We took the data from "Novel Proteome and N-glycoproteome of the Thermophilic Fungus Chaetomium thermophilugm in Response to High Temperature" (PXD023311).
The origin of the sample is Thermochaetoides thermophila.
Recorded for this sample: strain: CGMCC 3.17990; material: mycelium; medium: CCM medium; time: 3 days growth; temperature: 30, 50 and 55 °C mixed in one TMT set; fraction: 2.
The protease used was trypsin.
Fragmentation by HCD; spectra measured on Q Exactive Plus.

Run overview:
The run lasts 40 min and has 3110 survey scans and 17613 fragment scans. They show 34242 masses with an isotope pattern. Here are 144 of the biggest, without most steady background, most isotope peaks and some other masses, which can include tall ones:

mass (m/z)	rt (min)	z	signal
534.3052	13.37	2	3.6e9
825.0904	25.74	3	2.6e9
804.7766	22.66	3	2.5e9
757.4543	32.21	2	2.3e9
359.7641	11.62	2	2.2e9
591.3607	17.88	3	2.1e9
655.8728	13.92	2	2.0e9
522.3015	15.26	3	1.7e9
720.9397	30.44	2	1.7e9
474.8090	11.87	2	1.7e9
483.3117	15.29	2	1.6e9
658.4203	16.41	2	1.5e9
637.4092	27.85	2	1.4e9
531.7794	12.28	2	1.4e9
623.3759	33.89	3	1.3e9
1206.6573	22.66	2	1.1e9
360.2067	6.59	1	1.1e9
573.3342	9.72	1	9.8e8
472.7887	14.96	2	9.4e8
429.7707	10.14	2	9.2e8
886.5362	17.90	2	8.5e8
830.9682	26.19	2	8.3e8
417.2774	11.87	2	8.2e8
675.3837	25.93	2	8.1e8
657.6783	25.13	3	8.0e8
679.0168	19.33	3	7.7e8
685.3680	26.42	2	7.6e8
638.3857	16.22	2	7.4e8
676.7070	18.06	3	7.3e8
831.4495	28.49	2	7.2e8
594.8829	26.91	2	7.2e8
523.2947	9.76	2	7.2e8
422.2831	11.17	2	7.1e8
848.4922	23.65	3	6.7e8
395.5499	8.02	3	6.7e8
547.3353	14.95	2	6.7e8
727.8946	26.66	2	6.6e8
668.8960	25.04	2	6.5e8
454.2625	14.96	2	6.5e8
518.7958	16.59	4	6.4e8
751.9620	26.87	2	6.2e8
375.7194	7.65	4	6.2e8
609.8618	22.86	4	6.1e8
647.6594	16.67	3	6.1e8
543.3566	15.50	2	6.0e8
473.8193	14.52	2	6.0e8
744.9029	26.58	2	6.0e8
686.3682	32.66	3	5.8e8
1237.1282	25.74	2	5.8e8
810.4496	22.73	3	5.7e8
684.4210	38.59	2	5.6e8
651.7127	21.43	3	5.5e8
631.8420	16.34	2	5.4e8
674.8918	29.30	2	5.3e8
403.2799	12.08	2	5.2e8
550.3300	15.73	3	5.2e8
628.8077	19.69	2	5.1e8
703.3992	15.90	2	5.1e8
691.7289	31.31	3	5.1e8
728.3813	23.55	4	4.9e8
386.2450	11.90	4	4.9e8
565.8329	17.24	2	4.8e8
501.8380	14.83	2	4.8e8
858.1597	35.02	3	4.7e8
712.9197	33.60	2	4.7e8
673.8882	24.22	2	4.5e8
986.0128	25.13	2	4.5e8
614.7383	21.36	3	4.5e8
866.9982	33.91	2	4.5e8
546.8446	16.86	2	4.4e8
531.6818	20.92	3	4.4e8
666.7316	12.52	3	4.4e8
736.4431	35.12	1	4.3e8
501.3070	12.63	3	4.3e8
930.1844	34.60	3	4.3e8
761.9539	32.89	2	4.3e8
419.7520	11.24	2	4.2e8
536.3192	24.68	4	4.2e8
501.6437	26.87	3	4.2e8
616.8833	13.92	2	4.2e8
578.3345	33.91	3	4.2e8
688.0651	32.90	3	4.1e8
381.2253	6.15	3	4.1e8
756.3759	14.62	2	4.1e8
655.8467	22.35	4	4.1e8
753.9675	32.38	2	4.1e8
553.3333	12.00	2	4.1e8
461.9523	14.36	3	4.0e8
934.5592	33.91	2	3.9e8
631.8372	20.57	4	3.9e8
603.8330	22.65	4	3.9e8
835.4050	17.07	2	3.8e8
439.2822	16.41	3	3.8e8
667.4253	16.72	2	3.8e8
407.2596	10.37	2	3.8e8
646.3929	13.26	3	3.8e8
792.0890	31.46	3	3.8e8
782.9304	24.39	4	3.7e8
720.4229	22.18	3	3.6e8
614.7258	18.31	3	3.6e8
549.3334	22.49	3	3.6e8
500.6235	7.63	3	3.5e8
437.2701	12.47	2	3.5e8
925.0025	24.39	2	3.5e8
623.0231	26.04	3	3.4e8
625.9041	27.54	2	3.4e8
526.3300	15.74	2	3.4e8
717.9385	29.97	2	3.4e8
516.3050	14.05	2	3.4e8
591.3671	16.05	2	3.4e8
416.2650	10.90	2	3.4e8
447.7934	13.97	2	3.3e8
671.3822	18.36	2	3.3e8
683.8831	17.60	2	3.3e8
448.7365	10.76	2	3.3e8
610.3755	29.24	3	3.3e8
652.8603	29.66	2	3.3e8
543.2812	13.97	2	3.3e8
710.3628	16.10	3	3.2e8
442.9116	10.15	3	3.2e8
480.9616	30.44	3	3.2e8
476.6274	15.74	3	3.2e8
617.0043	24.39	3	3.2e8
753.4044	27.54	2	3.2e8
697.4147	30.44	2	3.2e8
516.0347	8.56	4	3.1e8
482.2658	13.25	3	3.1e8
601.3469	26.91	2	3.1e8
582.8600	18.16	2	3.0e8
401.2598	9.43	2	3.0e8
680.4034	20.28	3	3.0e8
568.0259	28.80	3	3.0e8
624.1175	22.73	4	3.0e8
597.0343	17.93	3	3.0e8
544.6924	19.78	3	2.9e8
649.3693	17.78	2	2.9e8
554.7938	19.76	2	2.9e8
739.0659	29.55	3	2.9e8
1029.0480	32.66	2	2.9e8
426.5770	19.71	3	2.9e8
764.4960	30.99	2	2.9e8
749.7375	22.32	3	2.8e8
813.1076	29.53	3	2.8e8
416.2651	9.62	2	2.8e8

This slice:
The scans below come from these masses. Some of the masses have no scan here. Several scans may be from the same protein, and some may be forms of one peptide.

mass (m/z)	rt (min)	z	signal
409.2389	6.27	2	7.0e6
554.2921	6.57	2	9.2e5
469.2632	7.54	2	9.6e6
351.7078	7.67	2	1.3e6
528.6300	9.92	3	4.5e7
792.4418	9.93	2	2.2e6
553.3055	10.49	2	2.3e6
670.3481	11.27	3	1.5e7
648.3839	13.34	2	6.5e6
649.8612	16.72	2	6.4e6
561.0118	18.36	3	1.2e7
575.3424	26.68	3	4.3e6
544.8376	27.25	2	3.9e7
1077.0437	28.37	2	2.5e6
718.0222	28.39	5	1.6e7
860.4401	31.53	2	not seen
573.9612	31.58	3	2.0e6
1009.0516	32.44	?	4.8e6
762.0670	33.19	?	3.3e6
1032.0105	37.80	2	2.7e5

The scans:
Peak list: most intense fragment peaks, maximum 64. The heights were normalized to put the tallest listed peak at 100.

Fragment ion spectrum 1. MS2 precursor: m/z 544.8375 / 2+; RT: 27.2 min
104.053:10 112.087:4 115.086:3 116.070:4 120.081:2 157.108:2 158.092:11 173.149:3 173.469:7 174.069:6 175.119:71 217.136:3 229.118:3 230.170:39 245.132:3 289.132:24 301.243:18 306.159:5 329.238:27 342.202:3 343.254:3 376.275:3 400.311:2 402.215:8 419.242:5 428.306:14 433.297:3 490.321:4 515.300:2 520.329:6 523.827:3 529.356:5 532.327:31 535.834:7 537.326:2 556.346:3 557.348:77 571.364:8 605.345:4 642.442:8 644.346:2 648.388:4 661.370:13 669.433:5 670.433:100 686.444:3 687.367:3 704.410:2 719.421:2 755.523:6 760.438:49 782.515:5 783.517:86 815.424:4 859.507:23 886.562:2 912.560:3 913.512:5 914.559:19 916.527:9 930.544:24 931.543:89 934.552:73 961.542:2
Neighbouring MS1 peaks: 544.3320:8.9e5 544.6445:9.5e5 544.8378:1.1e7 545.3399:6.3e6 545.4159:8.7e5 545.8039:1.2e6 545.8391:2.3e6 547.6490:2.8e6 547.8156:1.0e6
Proposed peptide: [TMT6plex]-VVEILMR 99%
From: aldehyde dehydrogenase (NAD(+)) (CTHT_0012800, G0S195, Chaetomium thermophilum)
Matched peaks: 104.05: imm. M | 112.09: imm. R-NH3 | 157.11: y1-H2O | 158.09: y1-NH3 | 175.12: y1 | 217.14: internal LM-CO | 229.12: internal VE | 230.17: whole tag | 245.13: internal LM | 289.13: y2-NH3 | 301.24: a1 | 306.16: y2 | 329.24: b1 | 342.20: internal VEI | 400.31: a2 | 402.22: y3-NH3 | 419.24: y3 | 428.31: b2 | 515.30: y4-NH3 | 529.36: a3 | 532.33: y4 | 535.83: prec-H2O^2+ | 557.35: b3 | 642.44: a4 | 644.35: y5-NH3 | 661.37: y5 | 670.43: b4 | 755.52: a5 | 760.44: y6 | 783.52: b5 | 886.56: a6 | 914.56: b6

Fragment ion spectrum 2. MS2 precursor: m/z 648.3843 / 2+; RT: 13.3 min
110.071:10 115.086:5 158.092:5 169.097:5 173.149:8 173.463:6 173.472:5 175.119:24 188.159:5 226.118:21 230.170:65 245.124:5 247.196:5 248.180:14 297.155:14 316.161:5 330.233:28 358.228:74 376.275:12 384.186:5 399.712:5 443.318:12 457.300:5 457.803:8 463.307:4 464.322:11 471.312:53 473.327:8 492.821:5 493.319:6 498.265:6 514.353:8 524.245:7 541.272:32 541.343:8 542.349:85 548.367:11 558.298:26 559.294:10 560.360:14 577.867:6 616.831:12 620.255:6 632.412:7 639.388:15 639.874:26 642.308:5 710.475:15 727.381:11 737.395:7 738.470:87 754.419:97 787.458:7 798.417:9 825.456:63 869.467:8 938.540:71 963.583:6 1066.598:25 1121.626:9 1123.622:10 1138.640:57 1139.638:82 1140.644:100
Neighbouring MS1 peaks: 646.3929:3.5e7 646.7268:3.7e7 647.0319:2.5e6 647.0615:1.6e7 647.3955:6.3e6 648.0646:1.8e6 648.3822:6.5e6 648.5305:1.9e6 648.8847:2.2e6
Proposed peptide: [TMT6plex]-QLAPVPQASR 99%
From: Aminotransferase-like protein (CTHT_0034100, G0S642, Chaetomium thermophilum)
Matched peaks: 158.09: y1-NH3 | 169.10: internal AP | 175.12: y1 | 226.12: internal PQ | 230.17: whole tag | 245.12: y2-NH3 | 297.16: internal PQA | 316.16: y3-NH3 | 330.23: a1 | 358.23: b1 | 384.19: internal PQAS | 443.32: a2 | 471.31: b2 | 514.35: a3 | 541.27: y5-NH3 | 542.35: b3 | 558.30: y5 | 639.87: prec-NH3^2+ | 710.48: a5 | 737.40: y7-NH3 | 738.47: b5 | 754.42: y7 | 825.46: y8 | 938.54: y9 | 963.58: b7

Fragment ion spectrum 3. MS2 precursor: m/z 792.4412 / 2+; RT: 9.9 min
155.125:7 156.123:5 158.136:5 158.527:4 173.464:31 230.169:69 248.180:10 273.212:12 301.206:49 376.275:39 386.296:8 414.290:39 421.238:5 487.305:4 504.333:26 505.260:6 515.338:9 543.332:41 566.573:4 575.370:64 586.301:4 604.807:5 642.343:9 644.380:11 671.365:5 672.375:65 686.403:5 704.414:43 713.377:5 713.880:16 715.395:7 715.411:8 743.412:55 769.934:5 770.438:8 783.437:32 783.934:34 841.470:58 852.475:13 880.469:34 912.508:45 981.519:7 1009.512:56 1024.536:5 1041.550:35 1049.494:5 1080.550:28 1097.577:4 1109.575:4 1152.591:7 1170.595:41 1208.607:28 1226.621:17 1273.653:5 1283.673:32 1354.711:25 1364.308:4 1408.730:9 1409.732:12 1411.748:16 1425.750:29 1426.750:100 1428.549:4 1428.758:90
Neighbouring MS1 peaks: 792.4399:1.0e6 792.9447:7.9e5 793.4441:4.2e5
Proposed peptide: [TMT6plex]-AIEEAHEAQK[TMT6plex] 99%
From: aldehyde dehydrogenase (NAD(+)) (CTHT_0012800, G0S195, Chaetomium thermophilum)
Matched peaks: 230.17: whole tag | 273.21: a1 | 301.21: b1 | 376.28: y1 | 386.30: a2 | 414.29: b2 | 421.24: y5^2+ | 487.31: y2-NH3 | 504.33: y2 | 505.26: b7^2+ | 515.34: a3 | 543.33: b3 | 575.37: y3 | 604.81: b9^2+ | 642.34: y9^2+ | 644.38: a4 | 672.38: b4 | 686.40: y4-H2O | 704.41: y4 | 715.41: a5 | 743.41: b5 | 783.44: prec-H2O^2+ | 783.93: prec-NH3^2+ | 841.47: y5 | 852.48: a6 | 880.47: b6 | 912.51: y6 | 981.52: a7 | 1009.51: b7 | 1041.55: y7 | 1080.55: b8 | 1152.59: y8-H2O | 1170.60: y8 | 1208.61: b9 | 1283.67: y9

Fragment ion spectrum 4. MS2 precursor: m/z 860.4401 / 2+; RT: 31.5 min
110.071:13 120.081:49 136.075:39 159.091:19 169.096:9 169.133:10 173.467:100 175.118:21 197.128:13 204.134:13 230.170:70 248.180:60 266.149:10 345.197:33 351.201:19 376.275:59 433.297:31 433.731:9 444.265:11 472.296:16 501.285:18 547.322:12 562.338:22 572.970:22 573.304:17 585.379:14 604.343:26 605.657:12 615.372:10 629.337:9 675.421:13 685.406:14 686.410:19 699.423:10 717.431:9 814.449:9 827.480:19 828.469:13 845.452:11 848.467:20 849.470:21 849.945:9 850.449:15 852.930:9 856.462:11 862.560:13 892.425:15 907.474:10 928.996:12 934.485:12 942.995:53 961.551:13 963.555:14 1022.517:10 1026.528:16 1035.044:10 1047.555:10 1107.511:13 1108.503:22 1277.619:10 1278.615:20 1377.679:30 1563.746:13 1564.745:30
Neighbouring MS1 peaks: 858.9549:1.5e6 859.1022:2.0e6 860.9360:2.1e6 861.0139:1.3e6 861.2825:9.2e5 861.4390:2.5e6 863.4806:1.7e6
Proposed peptide: [TMT6plex]-DVGIAYLYC[Carbamidomethyl]NFR 99%
From: Uncharacterized protein (CTHT_0038930, G0S3U6, Chaetomium thermophilum)
Matched peaks: 120.08: imm. F | 136.08: imm. Y | 175.12: y1 | 230.17: whole tag | 345.20: b1 | 444.27: b2 | 501.29: b3 | 685.41: b5 | 848.47: b6 | 849.47: b6 iso1 | 961.55: b7

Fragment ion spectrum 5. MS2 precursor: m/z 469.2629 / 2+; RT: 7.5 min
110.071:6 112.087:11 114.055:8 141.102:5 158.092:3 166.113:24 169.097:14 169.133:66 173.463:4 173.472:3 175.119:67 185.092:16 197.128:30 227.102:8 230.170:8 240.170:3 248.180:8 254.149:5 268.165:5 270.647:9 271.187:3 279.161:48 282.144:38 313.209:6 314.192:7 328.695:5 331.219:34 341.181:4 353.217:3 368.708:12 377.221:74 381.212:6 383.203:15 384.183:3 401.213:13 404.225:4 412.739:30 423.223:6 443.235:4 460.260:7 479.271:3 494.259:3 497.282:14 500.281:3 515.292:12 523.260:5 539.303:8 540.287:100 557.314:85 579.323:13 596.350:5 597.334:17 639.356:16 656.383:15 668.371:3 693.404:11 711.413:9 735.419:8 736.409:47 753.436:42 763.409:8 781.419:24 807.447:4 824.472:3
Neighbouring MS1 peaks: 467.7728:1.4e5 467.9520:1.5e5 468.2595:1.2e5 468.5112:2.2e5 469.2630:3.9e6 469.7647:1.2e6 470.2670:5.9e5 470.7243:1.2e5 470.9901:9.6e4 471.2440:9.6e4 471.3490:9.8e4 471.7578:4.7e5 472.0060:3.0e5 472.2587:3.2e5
Proposed peptide: [Acetyl]-AAPVPERR 99%
From: Isochorismatase-like domain-containing protein (CTHT_0024050, G0S546, Chaetomium thermophilum)
Matched peaks: 112.09: imm. R-NH3 | 114.06: b1 | 141.10: internal AP-CO | 158.09: y1-NH3 | 169.10: internal AP | 169.13: internal PV-CO | 175.12: y1 | 185.09: b2 | 197.13: internal PV | 227.10: internal PE | 254.15: a3 | 268.17: internal APV | 270.65: y4-NH3^2+ | 279.16: y4^2+ | 282.14: b3 | 313.21: y2-H2O | 314.19: y2-NH3 | 328.70: y5^2+ | 331.22: y2 | 353.22: a4 | 368.71: y6-NH3^2+ | 377.22: y6^2+ | 381.21: b4 | 383.20: internal PER | 404.23: y7-NH3^2+ | 412.74: y7^2+ | 423.22: internal PVPE | 443.24: y3-NH3 | 460.26: y3 | 539.30: y4-H2O | 540.29: y4-NH3 | 557.31: y4 | 579.32: internal PVPER | 639.36: y5-NH3 | 656.38: y5 | 735.42: y6-H2O | 736.41: y6-NH3 | 753.44: y6 | 763.41: b7 | 807.45: y7-NH3 | 824.47: y7

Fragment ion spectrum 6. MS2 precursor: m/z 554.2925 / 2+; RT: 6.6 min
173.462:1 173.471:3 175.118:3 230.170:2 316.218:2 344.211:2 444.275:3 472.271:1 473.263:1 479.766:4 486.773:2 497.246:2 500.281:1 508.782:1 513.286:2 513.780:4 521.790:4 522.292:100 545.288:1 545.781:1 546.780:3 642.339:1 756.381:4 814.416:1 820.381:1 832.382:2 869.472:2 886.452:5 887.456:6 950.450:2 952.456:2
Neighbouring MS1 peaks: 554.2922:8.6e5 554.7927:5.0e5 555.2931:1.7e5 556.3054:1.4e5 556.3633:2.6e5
Proposed peptide: [TMT6plex]-NQM[Oxidation]SNLR 90%
From: Uncharacterized protein (CTHT_0038930, G0S3U6, Chaetomium thermophilum)
Matched peaks: 175.12: y1 | 230.17: whole tag | 316.22: a1 | 344.21: b1 | 444.28: a2 | 472.27: b2 | 522.29: prec-CH4SO^2+ | 545.29: prec-H2O^2+ | 545.78: prec-NH3^2+ | 642.34: b4-CH4SO | 756.38: b5-CH4SO | 820.38: b5 | 869.47: b6-CH4SO

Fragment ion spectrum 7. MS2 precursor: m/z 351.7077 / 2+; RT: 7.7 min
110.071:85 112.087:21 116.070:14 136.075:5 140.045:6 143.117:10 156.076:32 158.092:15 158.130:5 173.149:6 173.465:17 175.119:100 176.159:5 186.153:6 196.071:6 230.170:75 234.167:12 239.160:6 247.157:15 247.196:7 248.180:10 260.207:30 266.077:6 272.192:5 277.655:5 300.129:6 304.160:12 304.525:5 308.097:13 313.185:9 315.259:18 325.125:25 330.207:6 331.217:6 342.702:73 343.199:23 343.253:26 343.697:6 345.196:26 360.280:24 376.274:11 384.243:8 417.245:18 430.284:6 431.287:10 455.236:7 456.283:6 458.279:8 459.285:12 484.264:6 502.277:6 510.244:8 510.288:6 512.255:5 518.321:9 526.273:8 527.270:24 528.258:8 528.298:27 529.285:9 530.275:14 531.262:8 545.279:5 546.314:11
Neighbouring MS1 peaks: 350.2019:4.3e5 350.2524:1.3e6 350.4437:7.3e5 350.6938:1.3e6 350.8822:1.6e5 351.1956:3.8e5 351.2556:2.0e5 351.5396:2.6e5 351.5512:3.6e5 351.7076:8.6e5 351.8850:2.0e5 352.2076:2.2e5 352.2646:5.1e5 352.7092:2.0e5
Proposed peptide: not identified

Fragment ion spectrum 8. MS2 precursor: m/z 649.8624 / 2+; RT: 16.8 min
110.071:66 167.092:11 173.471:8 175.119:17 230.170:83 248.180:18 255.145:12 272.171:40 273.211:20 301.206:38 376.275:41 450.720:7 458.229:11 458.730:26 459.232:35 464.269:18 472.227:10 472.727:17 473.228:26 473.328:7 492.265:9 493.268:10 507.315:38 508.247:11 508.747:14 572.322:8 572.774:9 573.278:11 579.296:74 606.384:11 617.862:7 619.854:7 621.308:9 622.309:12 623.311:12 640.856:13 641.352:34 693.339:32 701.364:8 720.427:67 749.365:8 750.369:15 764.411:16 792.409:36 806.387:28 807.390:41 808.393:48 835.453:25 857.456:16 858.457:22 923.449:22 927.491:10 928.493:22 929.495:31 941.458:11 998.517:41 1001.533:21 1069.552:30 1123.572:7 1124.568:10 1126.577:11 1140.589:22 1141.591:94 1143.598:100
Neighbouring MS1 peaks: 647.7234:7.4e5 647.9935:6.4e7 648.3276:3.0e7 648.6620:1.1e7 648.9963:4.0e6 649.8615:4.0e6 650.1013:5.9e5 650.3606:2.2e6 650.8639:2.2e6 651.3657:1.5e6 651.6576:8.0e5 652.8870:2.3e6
Proposed peptide: [TMT6plex]-AYDNVMK[TMT6plex] 99%
From: Uncharacterized protein (CTHT_0038930, G0S3U6, Chaetomium thermophilum)
Matched peaks: 230.17: whole tag | 273.21: a1 | 301.21: b1 | 376.28: y1 | 464.27: b2 | 507.32: y2 | 579.30: b3 | 606.38: y3 | 640.86: prec-H2O^2+ | 641.35: prec-NH3^2+ | 693.34: b4 | 720.43: y4 | 764.41: a5 | 792.41: b5 | 835.45: y5 | 923.45: b6 | 998.52: y6

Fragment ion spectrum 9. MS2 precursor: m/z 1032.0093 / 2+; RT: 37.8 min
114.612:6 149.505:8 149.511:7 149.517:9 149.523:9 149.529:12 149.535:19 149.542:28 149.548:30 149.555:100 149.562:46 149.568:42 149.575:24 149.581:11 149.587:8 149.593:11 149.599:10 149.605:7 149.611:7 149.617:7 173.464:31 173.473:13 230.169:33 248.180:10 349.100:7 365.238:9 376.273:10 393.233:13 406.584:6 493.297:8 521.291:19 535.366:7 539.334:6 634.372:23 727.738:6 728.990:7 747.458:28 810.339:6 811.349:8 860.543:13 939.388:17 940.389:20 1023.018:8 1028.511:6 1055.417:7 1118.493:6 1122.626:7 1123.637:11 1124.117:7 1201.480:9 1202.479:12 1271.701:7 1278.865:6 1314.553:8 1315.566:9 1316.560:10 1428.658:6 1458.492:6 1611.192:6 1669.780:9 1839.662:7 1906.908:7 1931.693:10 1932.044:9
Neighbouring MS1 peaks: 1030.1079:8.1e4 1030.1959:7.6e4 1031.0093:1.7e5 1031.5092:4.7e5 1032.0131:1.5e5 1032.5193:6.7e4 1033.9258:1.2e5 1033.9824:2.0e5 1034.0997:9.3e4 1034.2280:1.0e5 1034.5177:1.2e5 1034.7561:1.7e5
Proposed peptide: [TMT6plex]-YGALLIFDEVMC[Carbamidomethyl]GMGR at M+2 85%
From: Aminotransferase-like protein (CTHT_0034100, G0S642, Chaetomium thermophilum)
Matched peaks: 230.17: whole tag | 365.24: a1 | 393.23: b1 | 493.30: a3 | 521.29: b3 | 634.37: b4 | 747.46: b5 | 810.34: y7 | 811.35: y7 iso1 | 860.54: b6 | 939.39: y8 | 940.39: y8 iso1 | 1122.63: b8 | 1123.64: b8 iso1 | 1201.48: y10 | 1202.48: y10 iso1 | 1314.55: y11 | 1315.57: y11 iso1 | 1316.56: y11 iso2

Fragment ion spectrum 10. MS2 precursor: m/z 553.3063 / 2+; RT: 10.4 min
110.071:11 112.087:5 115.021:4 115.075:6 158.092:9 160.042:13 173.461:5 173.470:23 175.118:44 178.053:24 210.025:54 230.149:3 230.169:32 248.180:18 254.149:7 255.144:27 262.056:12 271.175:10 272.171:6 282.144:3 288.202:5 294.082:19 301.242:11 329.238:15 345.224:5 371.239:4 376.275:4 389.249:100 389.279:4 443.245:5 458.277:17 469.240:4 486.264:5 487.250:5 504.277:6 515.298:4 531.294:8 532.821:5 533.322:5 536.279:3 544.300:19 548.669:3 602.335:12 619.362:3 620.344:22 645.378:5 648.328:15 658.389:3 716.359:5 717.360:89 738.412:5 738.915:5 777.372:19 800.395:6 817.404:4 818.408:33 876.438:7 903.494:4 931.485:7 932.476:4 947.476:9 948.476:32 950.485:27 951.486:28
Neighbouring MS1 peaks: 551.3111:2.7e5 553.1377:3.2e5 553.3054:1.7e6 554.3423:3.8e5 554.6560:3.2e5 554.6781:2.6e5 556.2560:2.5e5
Proposed peptide: [TMT6plex]-VEGSN[Deamidated]TIR 99%
From: aldehyde dehydrogenase (NAD(+)) (CTHT_0012800, G0S195, Chaetomium thermophilum)
Matched peaks: 112.09: imm. R-NH3 | 158.09: y1-NH3 | 175.12: y1 | 230.17: whole tag | 271.18: y2-NH3 | 288.20: y2 | 301.24: a1 | 329.24: b1 | 371.24: y3-H2O | 389.25: y3 | 458.28: b2 | 486.26: y4-H2O | 487.25: y4-NH3 | 504.28: y4 | 515.30: b3 | 544.30: prec-H2O^2+ | 602.34: b4 | 648.33: y6 | 717.36: b5 | 777.37: y7 | 800.40: b6-H2O | 818.41: b6 | 903.49: a7 | 931.49: b7

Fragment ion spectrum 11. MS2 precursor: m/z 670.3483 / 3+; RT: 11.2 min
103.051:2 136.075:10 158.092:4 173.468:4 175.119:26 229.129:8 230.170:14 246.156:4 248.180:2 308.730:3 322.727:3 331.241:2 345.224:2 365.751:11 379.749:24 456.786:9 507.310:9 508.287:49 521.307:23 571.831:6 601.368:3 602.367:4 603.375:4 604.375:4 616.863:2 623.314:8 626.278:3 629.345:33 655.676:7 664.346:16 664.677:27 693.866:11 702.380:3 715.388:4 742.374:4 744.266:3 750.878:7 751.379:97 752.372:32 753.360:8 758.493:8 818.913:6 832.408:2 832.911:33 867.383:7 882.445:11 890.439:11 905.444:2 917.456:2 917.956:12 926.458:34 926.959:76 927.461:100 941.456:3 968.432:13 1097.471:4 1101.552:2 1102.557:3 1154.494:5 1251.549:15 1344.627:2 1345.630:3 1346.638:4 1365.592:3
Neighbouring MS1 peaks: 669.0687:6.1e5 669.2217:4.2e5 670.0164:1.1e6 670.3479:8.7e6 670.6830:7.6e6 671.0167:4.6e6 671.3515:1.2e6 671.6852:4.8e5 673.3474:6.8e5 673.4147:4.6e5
Proposed peptide: [TMT6plex]-GK[TMT6plex]NPGETDEDYVAR 99%
From: Aminotransferase-like protein (CTHT_0034100, G0S642, Chaetomium thermophilum)
Matched peaks: 136.08: imm. Y | 158.09: y1-NH3 | 175.12: y1 | 229.13: y2-NH3 | 230.17: whole tag | 246.16: y2 | 322.73: b2^2+ | 345.22: y3 | 379.75: b3^2+ | 456.79: b5^2+ | 508.29: y4 | 521.31: b6^2+ | 571.83: b7^2+ | 623.31: y5 | 626.28: y11^2+ | 629.35: b8^2+ | 664.35: prec-H2O^3+ | 664.68: prec-NH3^3+ | 693.87: b9^2+ | 742.37: b10-H2O^2+ | 751.38: b10^2+ | 758.49: b3 | 832.91: b11^2+ | 867.38: y7 | 882.45: b12^2+ | 917.96: b13^2+ | 968.43: y8 | 1097.47: y9 | 1154.49: y10 | 1251.55: y11 | 1365.59: y12

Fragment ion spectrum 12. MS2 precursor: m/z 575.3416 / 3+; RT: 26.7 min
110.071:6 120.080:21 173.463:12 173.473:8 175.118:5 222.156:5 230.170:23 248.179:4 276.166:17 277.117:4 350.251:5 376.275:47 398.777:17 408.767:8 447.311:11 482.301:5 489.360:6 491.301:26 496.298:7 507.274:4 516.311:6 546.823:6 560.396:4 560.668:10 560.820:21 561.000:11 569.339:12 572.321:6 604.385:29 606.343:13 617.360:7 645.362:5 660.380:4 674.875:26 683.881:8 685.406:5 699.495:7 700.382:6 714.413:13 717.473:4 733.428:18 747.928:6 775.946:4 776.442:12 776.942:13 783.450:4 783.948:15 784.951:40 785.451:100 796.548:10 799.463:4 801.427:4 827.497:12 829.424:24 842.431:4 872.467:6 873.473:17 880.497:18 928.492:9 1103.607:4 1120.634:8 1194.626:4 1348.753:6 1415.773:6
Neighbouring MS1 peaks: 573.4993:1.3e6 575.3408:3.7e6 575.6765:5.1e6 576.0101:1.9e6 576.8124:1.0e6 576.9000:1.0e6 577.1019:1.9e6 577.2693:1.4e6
Proposed peptide: [TMT6plex]-FRPTIFELDK[TMT6plex] 99%
From: Isochorismatase-like domain-containing protein (CTHT_0024050, G0S546, Chaetomium thermophilum)
Matched peaks: 120.08: imm. F | 230.17: whole tag | 376.28: y1 | 491.30: y2 | 496.30: b6^2+ | 516.31: b2-NH3 | 560.82: b7^2+ | 569.34: prec-H2O^3+ | 604.39: y3 | 617.36: b8^2+ | 674.88: b9^2+ | 714.41: b4-NH3 | 733.43: y4 | 827.50: b5-NH3 | 880.50: y5 | 1103.61: b7-NH3 | 1120.63: b7 | 1348.75: b9

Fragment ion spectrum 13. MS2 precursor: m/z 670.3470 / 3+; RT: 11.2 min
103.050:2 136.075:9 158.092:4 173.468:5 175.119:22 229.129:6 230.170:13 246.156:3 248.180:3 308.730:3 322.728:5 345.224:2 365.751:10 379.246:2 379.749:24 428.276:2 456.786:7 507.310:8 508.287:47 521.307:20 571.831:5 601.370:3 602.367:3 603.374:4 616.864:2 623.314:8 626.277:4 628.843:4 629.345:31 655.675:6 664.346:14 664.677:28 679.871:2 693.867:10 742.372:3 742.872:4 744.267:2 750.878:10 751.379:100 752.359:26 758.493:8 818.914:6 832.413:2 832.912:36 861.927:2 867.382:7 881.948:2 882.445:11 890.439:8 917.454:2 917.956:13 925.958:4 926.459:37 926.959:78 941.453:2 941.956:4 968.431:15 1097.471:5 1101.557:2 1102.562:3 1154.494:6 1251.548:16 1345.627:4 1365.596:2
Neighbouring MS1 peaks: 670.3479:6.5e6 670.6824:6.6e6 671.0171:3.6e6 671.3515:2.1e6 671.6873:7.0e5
Same precursor as scan 11 and at about the same time. Shared peaks include scan 11's y5, y7, y8, y9, y10, y11, y11^2+ and y12.
Proposed peptide: [TMT6plex]-GK[TMT6plex]NPGETDEDYVAR 99%
From: Aminotransferase-like protein (CTHT_0034100, G0S642, Chaetomium thermophilum)
Matched peaks: 136.08: imm. Y | 158.09: y1-NH3 | 175.12: y1 | 229.13: y2-NH3 | 230.17: whole tag | 246.16: y2 | 322.73: b2^2+ | 345.22: y3 | 379.75: b3^2+ | 428.28: b4^2+ | 456.79: b5^2+ | 508.29: y4 | 521.31: b6^2+ | 571.83: b7^2+ | 623.31: y5 | 626.28: y11^2+ | 629.35: b8^2+ | 664.35: prec-H2O^3+ | 664.68: prec-NH3^3+ | 693.87: b9^2+ | 742.37: b10-H2O^2+ | 742.87: b10-NH3^2+ | 751.38: b10^2+ | 752.36: y6 | 758.49: b3 | 832.91: b11^2+ | 861.93: y13^2+ | 867.38: y7 | 882.45: b12^2+ | 917.96: b13^2+ | 968.43: y8 | 1097.47: y9 | 1154.49: y10 | 1251.55: y11 | 1365.60: y12

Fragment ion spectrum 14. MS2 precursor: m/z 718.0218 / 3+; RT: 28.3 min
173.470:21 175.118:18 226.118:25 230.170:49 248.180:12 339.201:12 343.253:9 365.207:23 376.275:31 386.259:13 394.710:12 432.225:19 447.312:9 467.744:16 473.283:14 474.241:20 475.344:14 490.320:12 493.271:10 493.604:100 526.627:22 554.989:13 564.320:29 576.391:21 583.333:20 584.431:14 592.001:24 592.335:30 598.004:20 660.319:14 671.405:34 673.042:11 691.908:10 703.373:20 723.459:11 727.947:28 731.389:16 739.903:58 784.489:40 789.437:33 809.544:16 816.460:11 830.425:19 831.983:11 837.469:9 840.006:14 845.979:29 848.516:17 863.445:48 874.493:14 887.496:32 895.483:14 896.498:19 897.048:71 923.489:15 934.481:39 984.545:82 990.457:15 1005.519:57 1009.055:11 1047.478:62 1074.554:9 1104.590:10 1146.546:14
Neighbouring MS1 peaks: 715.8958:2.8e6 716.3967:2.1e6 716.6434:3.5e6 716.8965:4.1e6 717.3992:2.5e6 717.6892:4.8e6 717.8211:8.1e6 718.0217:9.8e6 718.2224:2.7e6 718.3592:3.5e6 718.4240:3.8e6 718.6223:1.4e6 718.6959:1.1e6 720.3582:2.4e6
Proposed peptide: [TMT6plex]-IFDGSGGAAVGC[Carbamidomethyl]LGWGNQR at M+1 99%
From: Aminotransferase-like protein (CTHT_0034100, G0S642, Chaetomium thermophilum)
Matched peaks: 175.12: y1 | 230.17: whole tag | 343.25: b1 | 474.24: y4 | 490.32: b2 | 660.32: y5 | 731.39: b5-H2O | 830.43: y7 | 863.45: b7 | 934.48: b8 | 990.46: y8 | 1005.52: b9 | 1047.48: y9 | 1104.59: b10 | 1146.55: y10

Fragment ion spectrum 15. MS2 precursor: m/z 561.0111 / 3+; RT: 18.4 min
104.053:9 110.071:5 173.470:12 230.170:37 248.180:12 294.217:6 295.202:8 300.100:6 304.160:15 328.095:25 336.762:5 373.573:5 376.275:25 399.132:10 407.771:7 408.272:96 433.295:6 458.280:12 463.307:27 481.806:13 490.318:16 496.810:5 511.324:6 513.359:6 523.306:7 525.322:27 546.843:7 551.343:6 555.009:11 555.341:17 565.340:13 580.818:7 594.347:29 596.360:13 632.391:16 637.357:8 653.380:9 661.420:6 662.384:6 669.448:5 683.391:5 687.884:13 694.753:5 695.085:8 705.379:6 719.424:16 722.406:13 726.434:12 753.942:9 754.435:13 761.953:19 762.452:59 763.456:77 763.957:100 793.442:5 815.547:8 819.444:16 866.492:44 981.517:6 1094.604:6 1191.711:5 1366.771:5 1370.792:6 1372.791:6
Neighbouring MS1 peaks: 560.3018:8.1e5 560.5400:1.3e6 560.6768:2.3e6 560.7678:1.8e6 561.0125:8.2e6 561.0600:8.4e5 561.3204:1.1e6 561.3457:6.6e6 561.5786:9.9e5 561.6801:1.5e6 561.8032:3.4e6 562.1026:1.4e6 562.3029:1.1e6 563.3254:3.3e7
Proposed peptide: [TMT6plex]-K[TMT6plex]LDFSAANK[TMT6plex] 99%
From: ribonucleoside-diphosphate reductase (CTHT_0071060, G0SFJ5, Chaetomium thermophilum)
Matched peaks: 230.17: whole tag | 294.22: b1^2+ | 376.28: y1 | 408.27: b3^2+ | 481.81: b4^2+ | 490.32: y2 | 525.32: b5^2+ | 555.01: prec-H2O^3+ | 555.34: prec-NH3^3+ | 596.36: b7^2+ | 632.39: y4 | 653.38: b8^2+ | 719.42: y5 | 866.49: y6 | 981.52: y7 | 1094.60: y8 | 1191.71: b7

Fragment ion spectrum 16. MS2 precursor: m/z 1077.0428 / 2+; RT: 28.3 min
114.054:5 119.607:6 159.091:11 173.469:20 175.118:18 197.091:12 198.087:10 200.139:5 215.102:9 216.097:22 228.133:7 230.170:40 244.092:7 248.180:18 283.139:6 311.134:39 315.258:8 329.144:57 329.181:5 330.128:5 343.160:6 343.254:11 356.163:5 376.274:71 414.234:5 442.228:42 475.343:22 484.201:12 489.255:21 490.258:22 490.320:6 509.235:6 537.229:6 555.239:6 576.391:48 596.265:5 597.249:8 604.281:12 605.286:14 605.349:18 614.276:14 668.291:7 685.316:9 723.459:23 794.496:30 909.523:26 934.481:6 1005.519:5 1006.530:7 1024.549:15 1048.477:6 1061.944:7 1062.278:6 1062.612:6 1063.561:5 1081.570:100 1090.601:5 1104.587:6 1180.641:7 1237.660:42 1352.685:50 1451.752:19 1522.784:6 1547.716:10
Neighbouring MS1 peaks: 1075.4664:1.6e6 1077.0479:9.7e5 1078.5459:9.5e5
Proposed peptide: [TMT6plex]-IFDGSGGAAVGC[Carbamidomethyl]LGWGNQR at M+2 65%; else [TMT6plex]-IFDGSGGAAVGC[Carbamidomethyl]LGWGNQ[Deamidated]R at M+1 10%
Deamidation and a 13C precursor both add about 1 Da.
From: Aminotransferase-like protein (CTHT_0034100, G0S642, Chaetomium thermophilum), if the peptide is right
Matched peaks for the leading candidate: 159.09: imm. W | 175.12: y1 | 230.17: whole tag | 315.26: a1 | 343.25: b1 | 490.32: b2 | 605.35: b3 | 934.48: b8 | 1005.52: b9 | 1006.53: b9 iso1 | 1104.59: b10

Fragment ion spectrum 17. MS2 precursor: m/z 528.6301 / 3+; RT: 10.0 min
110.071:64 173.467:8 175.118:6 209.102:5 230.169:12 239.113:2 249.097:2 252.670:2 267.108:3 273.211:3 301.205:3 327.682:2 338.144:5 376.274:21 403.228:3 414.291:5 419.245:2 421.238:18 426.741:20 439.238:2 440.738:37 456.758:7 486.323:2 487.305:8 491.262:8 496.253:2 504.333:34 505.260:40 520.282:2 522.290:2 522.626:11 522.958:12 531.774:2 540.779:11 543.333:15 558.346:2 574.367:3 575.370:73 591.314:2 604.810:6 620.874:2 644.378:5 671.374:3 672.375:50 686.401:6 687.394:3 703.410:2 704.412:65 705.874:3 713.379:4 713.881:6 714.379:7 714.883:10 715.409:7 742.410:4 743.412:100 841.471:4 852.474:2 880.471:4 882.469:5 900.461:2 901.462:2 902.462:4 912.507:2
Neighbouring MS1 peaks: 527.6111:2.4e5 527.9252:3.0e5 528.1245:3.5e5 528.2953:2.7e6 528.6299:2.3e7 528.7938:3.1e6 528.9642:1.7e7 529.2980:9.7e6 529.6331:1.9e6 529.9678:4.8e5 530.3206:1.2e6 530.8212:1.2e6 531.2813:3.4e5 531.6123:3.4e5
The same neutral mass as scan 3, in a different charge state and at about the same time. Shared peaks include scan 3's b9^2+, y1, y2, y3, y4, y5, y5^2+ and y6.
Proposed peptide: [TMT6plex]-AIEEAHEAQK[TMT6plex] 99%
From: aldehyde dehydrogenase (NAD(+)) (CTHT_0012800, G0S195, Chaetomium thermophilum)
Matched peaks: 110.07: imm. H | 209.10: internal AH | 230.17: whole tag | 239.11: internal HE-CO | 249.10: internal HE-H2O | 252.67: y2^2+ | 267.11: internal HE | 273.21: a1 | 301.21: b1 | 338.14: internal EAH | 376.27: y1 | 414.29: b2 | 421.24: y5^2+ | 440.74: b6^2+ | 456.76: y6^2+ | 486.32: y2-H2O | 487.31: y2-NH3 | 496.25: b7-H2O^2+ | 504.33: y2 | 505.26: b7^2+ | 522.63: prec-H2O^3+ | 522.96: prec-NH3^3+ | 531.77: b8-H2O^2+ | 540.78: b8^2+ | 543.33: b3 | 558.35: y3-NH3 | 575.37: y3 | 604.81: b9^2+ | 644.38: a4 | 672.38: b4 | 686.40: y4-H2O | 704.41: y4 | 743.41: b5 | 841.47: y5 | 852.47: a6 | 880.47: b6 | 912.51: y6

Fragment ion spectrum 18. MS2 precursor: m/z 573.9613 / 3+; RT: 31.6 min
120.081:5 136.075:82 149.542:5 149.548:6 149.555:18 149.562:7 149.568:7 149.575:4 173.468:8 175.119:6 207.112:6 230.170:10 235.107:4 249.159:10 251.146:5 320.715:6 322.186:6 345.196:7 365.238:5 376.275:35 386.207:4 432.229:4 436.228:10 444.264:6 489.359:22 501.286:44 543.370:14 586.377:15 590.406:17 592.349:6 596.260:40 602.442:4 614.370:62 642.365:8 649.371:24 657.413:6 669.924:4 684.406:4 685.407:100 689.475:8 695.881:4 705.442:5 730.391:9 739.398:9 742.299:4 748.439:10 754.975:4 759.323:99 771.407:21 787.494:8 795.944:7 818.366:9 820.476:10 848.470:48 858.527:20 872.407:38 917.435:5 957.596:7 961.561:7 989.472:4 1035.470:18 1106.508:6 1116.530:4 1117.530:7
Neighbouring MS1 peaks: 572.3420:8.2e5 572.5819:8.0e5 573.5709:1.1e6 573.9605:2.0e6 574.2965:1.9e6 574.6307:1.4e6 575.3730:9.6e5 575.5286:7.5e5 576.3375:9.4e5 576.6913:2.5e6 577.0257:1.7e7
Same neutral mass as scan 4, in a different charge state and at about the same time. Recurring here: that scan's b1, b2, b3, b5, b6, b7 and y1.
Proposed peptide: [TMT6plex]-DVGIAYLYC[Carbamidomethyl]NFR 99%
From: Uncharacterized protein (CTHT_0038930, G0S3U6, Chaetomium thermophilum)
Matched peaks: 120.08: imm. F | 136.08: imm. Y | 175.12: y1 | 207.11: internal AY-CO | 230.17: whole tag | 235.11: internal AY | 322.19: y2 | 345.20: b1 | 436.23: y3 | 444.26: b2 | 501.29: b3 | 586.38: a4 | 596.26: y4 | 614.37: b4 | 657.41: a5 | 685.41: b5 | 742.30: y5-NH3 | 759.32: y5 | 820.48: a6 | 848.47: b6 | 872.41: y6 | 961.56: b7 | 1035.47: y7 | 1106.51: y8

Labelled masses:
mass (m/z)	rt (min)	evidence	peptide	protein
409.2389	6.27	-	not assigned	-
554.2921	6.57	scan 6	[TMT6plex]-NQM[Oxidation]SNLR	Uncharacterized protein (G0S3U6)
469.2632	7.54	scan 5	[Acetyl]-AAPVPERR	Isochorismatase-like domain-containing protein (G0S546)
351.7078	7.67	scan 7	not assigned	-
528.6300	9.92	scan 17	[TMT6plex]-AIEEAHEAQK[TMT6plex]	aldehyde dehydrogenase (NAD(+)) (G0S195)
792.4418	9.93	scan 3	[TMT6plex]-AIEEAHEAQK[TMT6plex]	aldehyde dehydrogenase (NAD(+)) (G0S195)
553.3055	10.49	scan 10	[TMT6plex]-VEGSN[Deamidated]TIR	aldehyde dehydrogenase (NAD(+)) (G0S195)
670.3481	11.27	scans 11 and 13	[TMT6plex]-GK[TMT6plex]NPGETDEDYVAR	Aminotransferase-like protein (G0S642)
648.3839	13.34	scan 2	[TMT6plex]-QLAPVPQASR	Aminotransferase-like protein (G0S642)
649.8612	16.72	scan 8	[TMT6plex]-AYDNVMK[TMT6plex]	Uncharacterized protein (G0S3U6)
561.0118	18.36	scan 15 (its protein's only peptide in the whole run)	[TMT6plex]-K[TMT6plex]LDFSAANK[TMT6plex]	ribonucleoside-diphosphate reductase (G0SFJ5) (rests on one peptide)
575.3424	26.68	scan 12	[TMT6plex]-FRPTIFELDK[TMT6plex]	Isochorismatase-like domain-containing protein (G0S546)
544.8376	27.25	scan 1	[TMT6plex]-VVEILMR	aldehyde dehydrogenase (NAD(+)) (G0S195)
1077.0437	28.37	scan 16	[TMT6plex]-IFDGSGGAAVGC[Carbamidomethyl]LGWGNQR at M+2 (uncertain)	Aminotransferase-like protein (G0S642), if the peptide is right
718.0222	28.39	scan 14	[TMT6plex]-IFDGSGGAAVGC[Carbamidomethyl]LGWGNQR at M+1	Aminotransferase-like protein (G0S642)
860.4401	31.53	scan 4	[TMT6plex]-DVGIAYLYC[Carbamidomethyl]NFR	Uncharacterized protein (G0S3U6)
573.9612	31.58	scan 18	[TMT6plex]-DVGIAYLYC[Carbamidomethyl]NFR	Uncharacterized protein (G0S3U6)
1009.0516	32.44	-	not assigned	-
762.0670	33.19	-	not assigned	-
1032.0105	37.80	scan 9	[TMT6plex]-YGALLIFDEVMC[Carbamidomethyl]GMGR at M+2	Aminotransferase-like protein (G0S642)

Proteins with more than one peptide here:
- Scans 1, 3, 10 and 17: 3 peptides of aldehyde dehydrogenase (NAD(+)) (CTHT_0012800, G0S195, Chaetomium thermophilum). These scans cover residues 80-87, 111-120 and 341-347 of its 608 residues.
- Scans 2, 9, 11, 13 and 14: 4 peptides of Aminotransferase-like protein (CTHT_0034100, G0S642, Chaetomium thermophilum). These scans cover residues 5-14, 54-72, 195-208 and 258-273 of its 472 residues. Scan 16 may belong here too.
- Scans 4, 6, 8 and 18: 3 peptides of Uncharacterized protein (CTHT_0038930, G0S3U6, Chaetomium thermophilum). These scans cover residues 153-164, 299-305 and 372-378 of its 490 residues.
- Scans 5 and 12: 2 peptides of Isochorismatase-like domain-containing protein (CTHT_0024050, G0S546, Chaetomium thermophilum). These scans cover residues 2-9 and 24-33 of its 211 residues.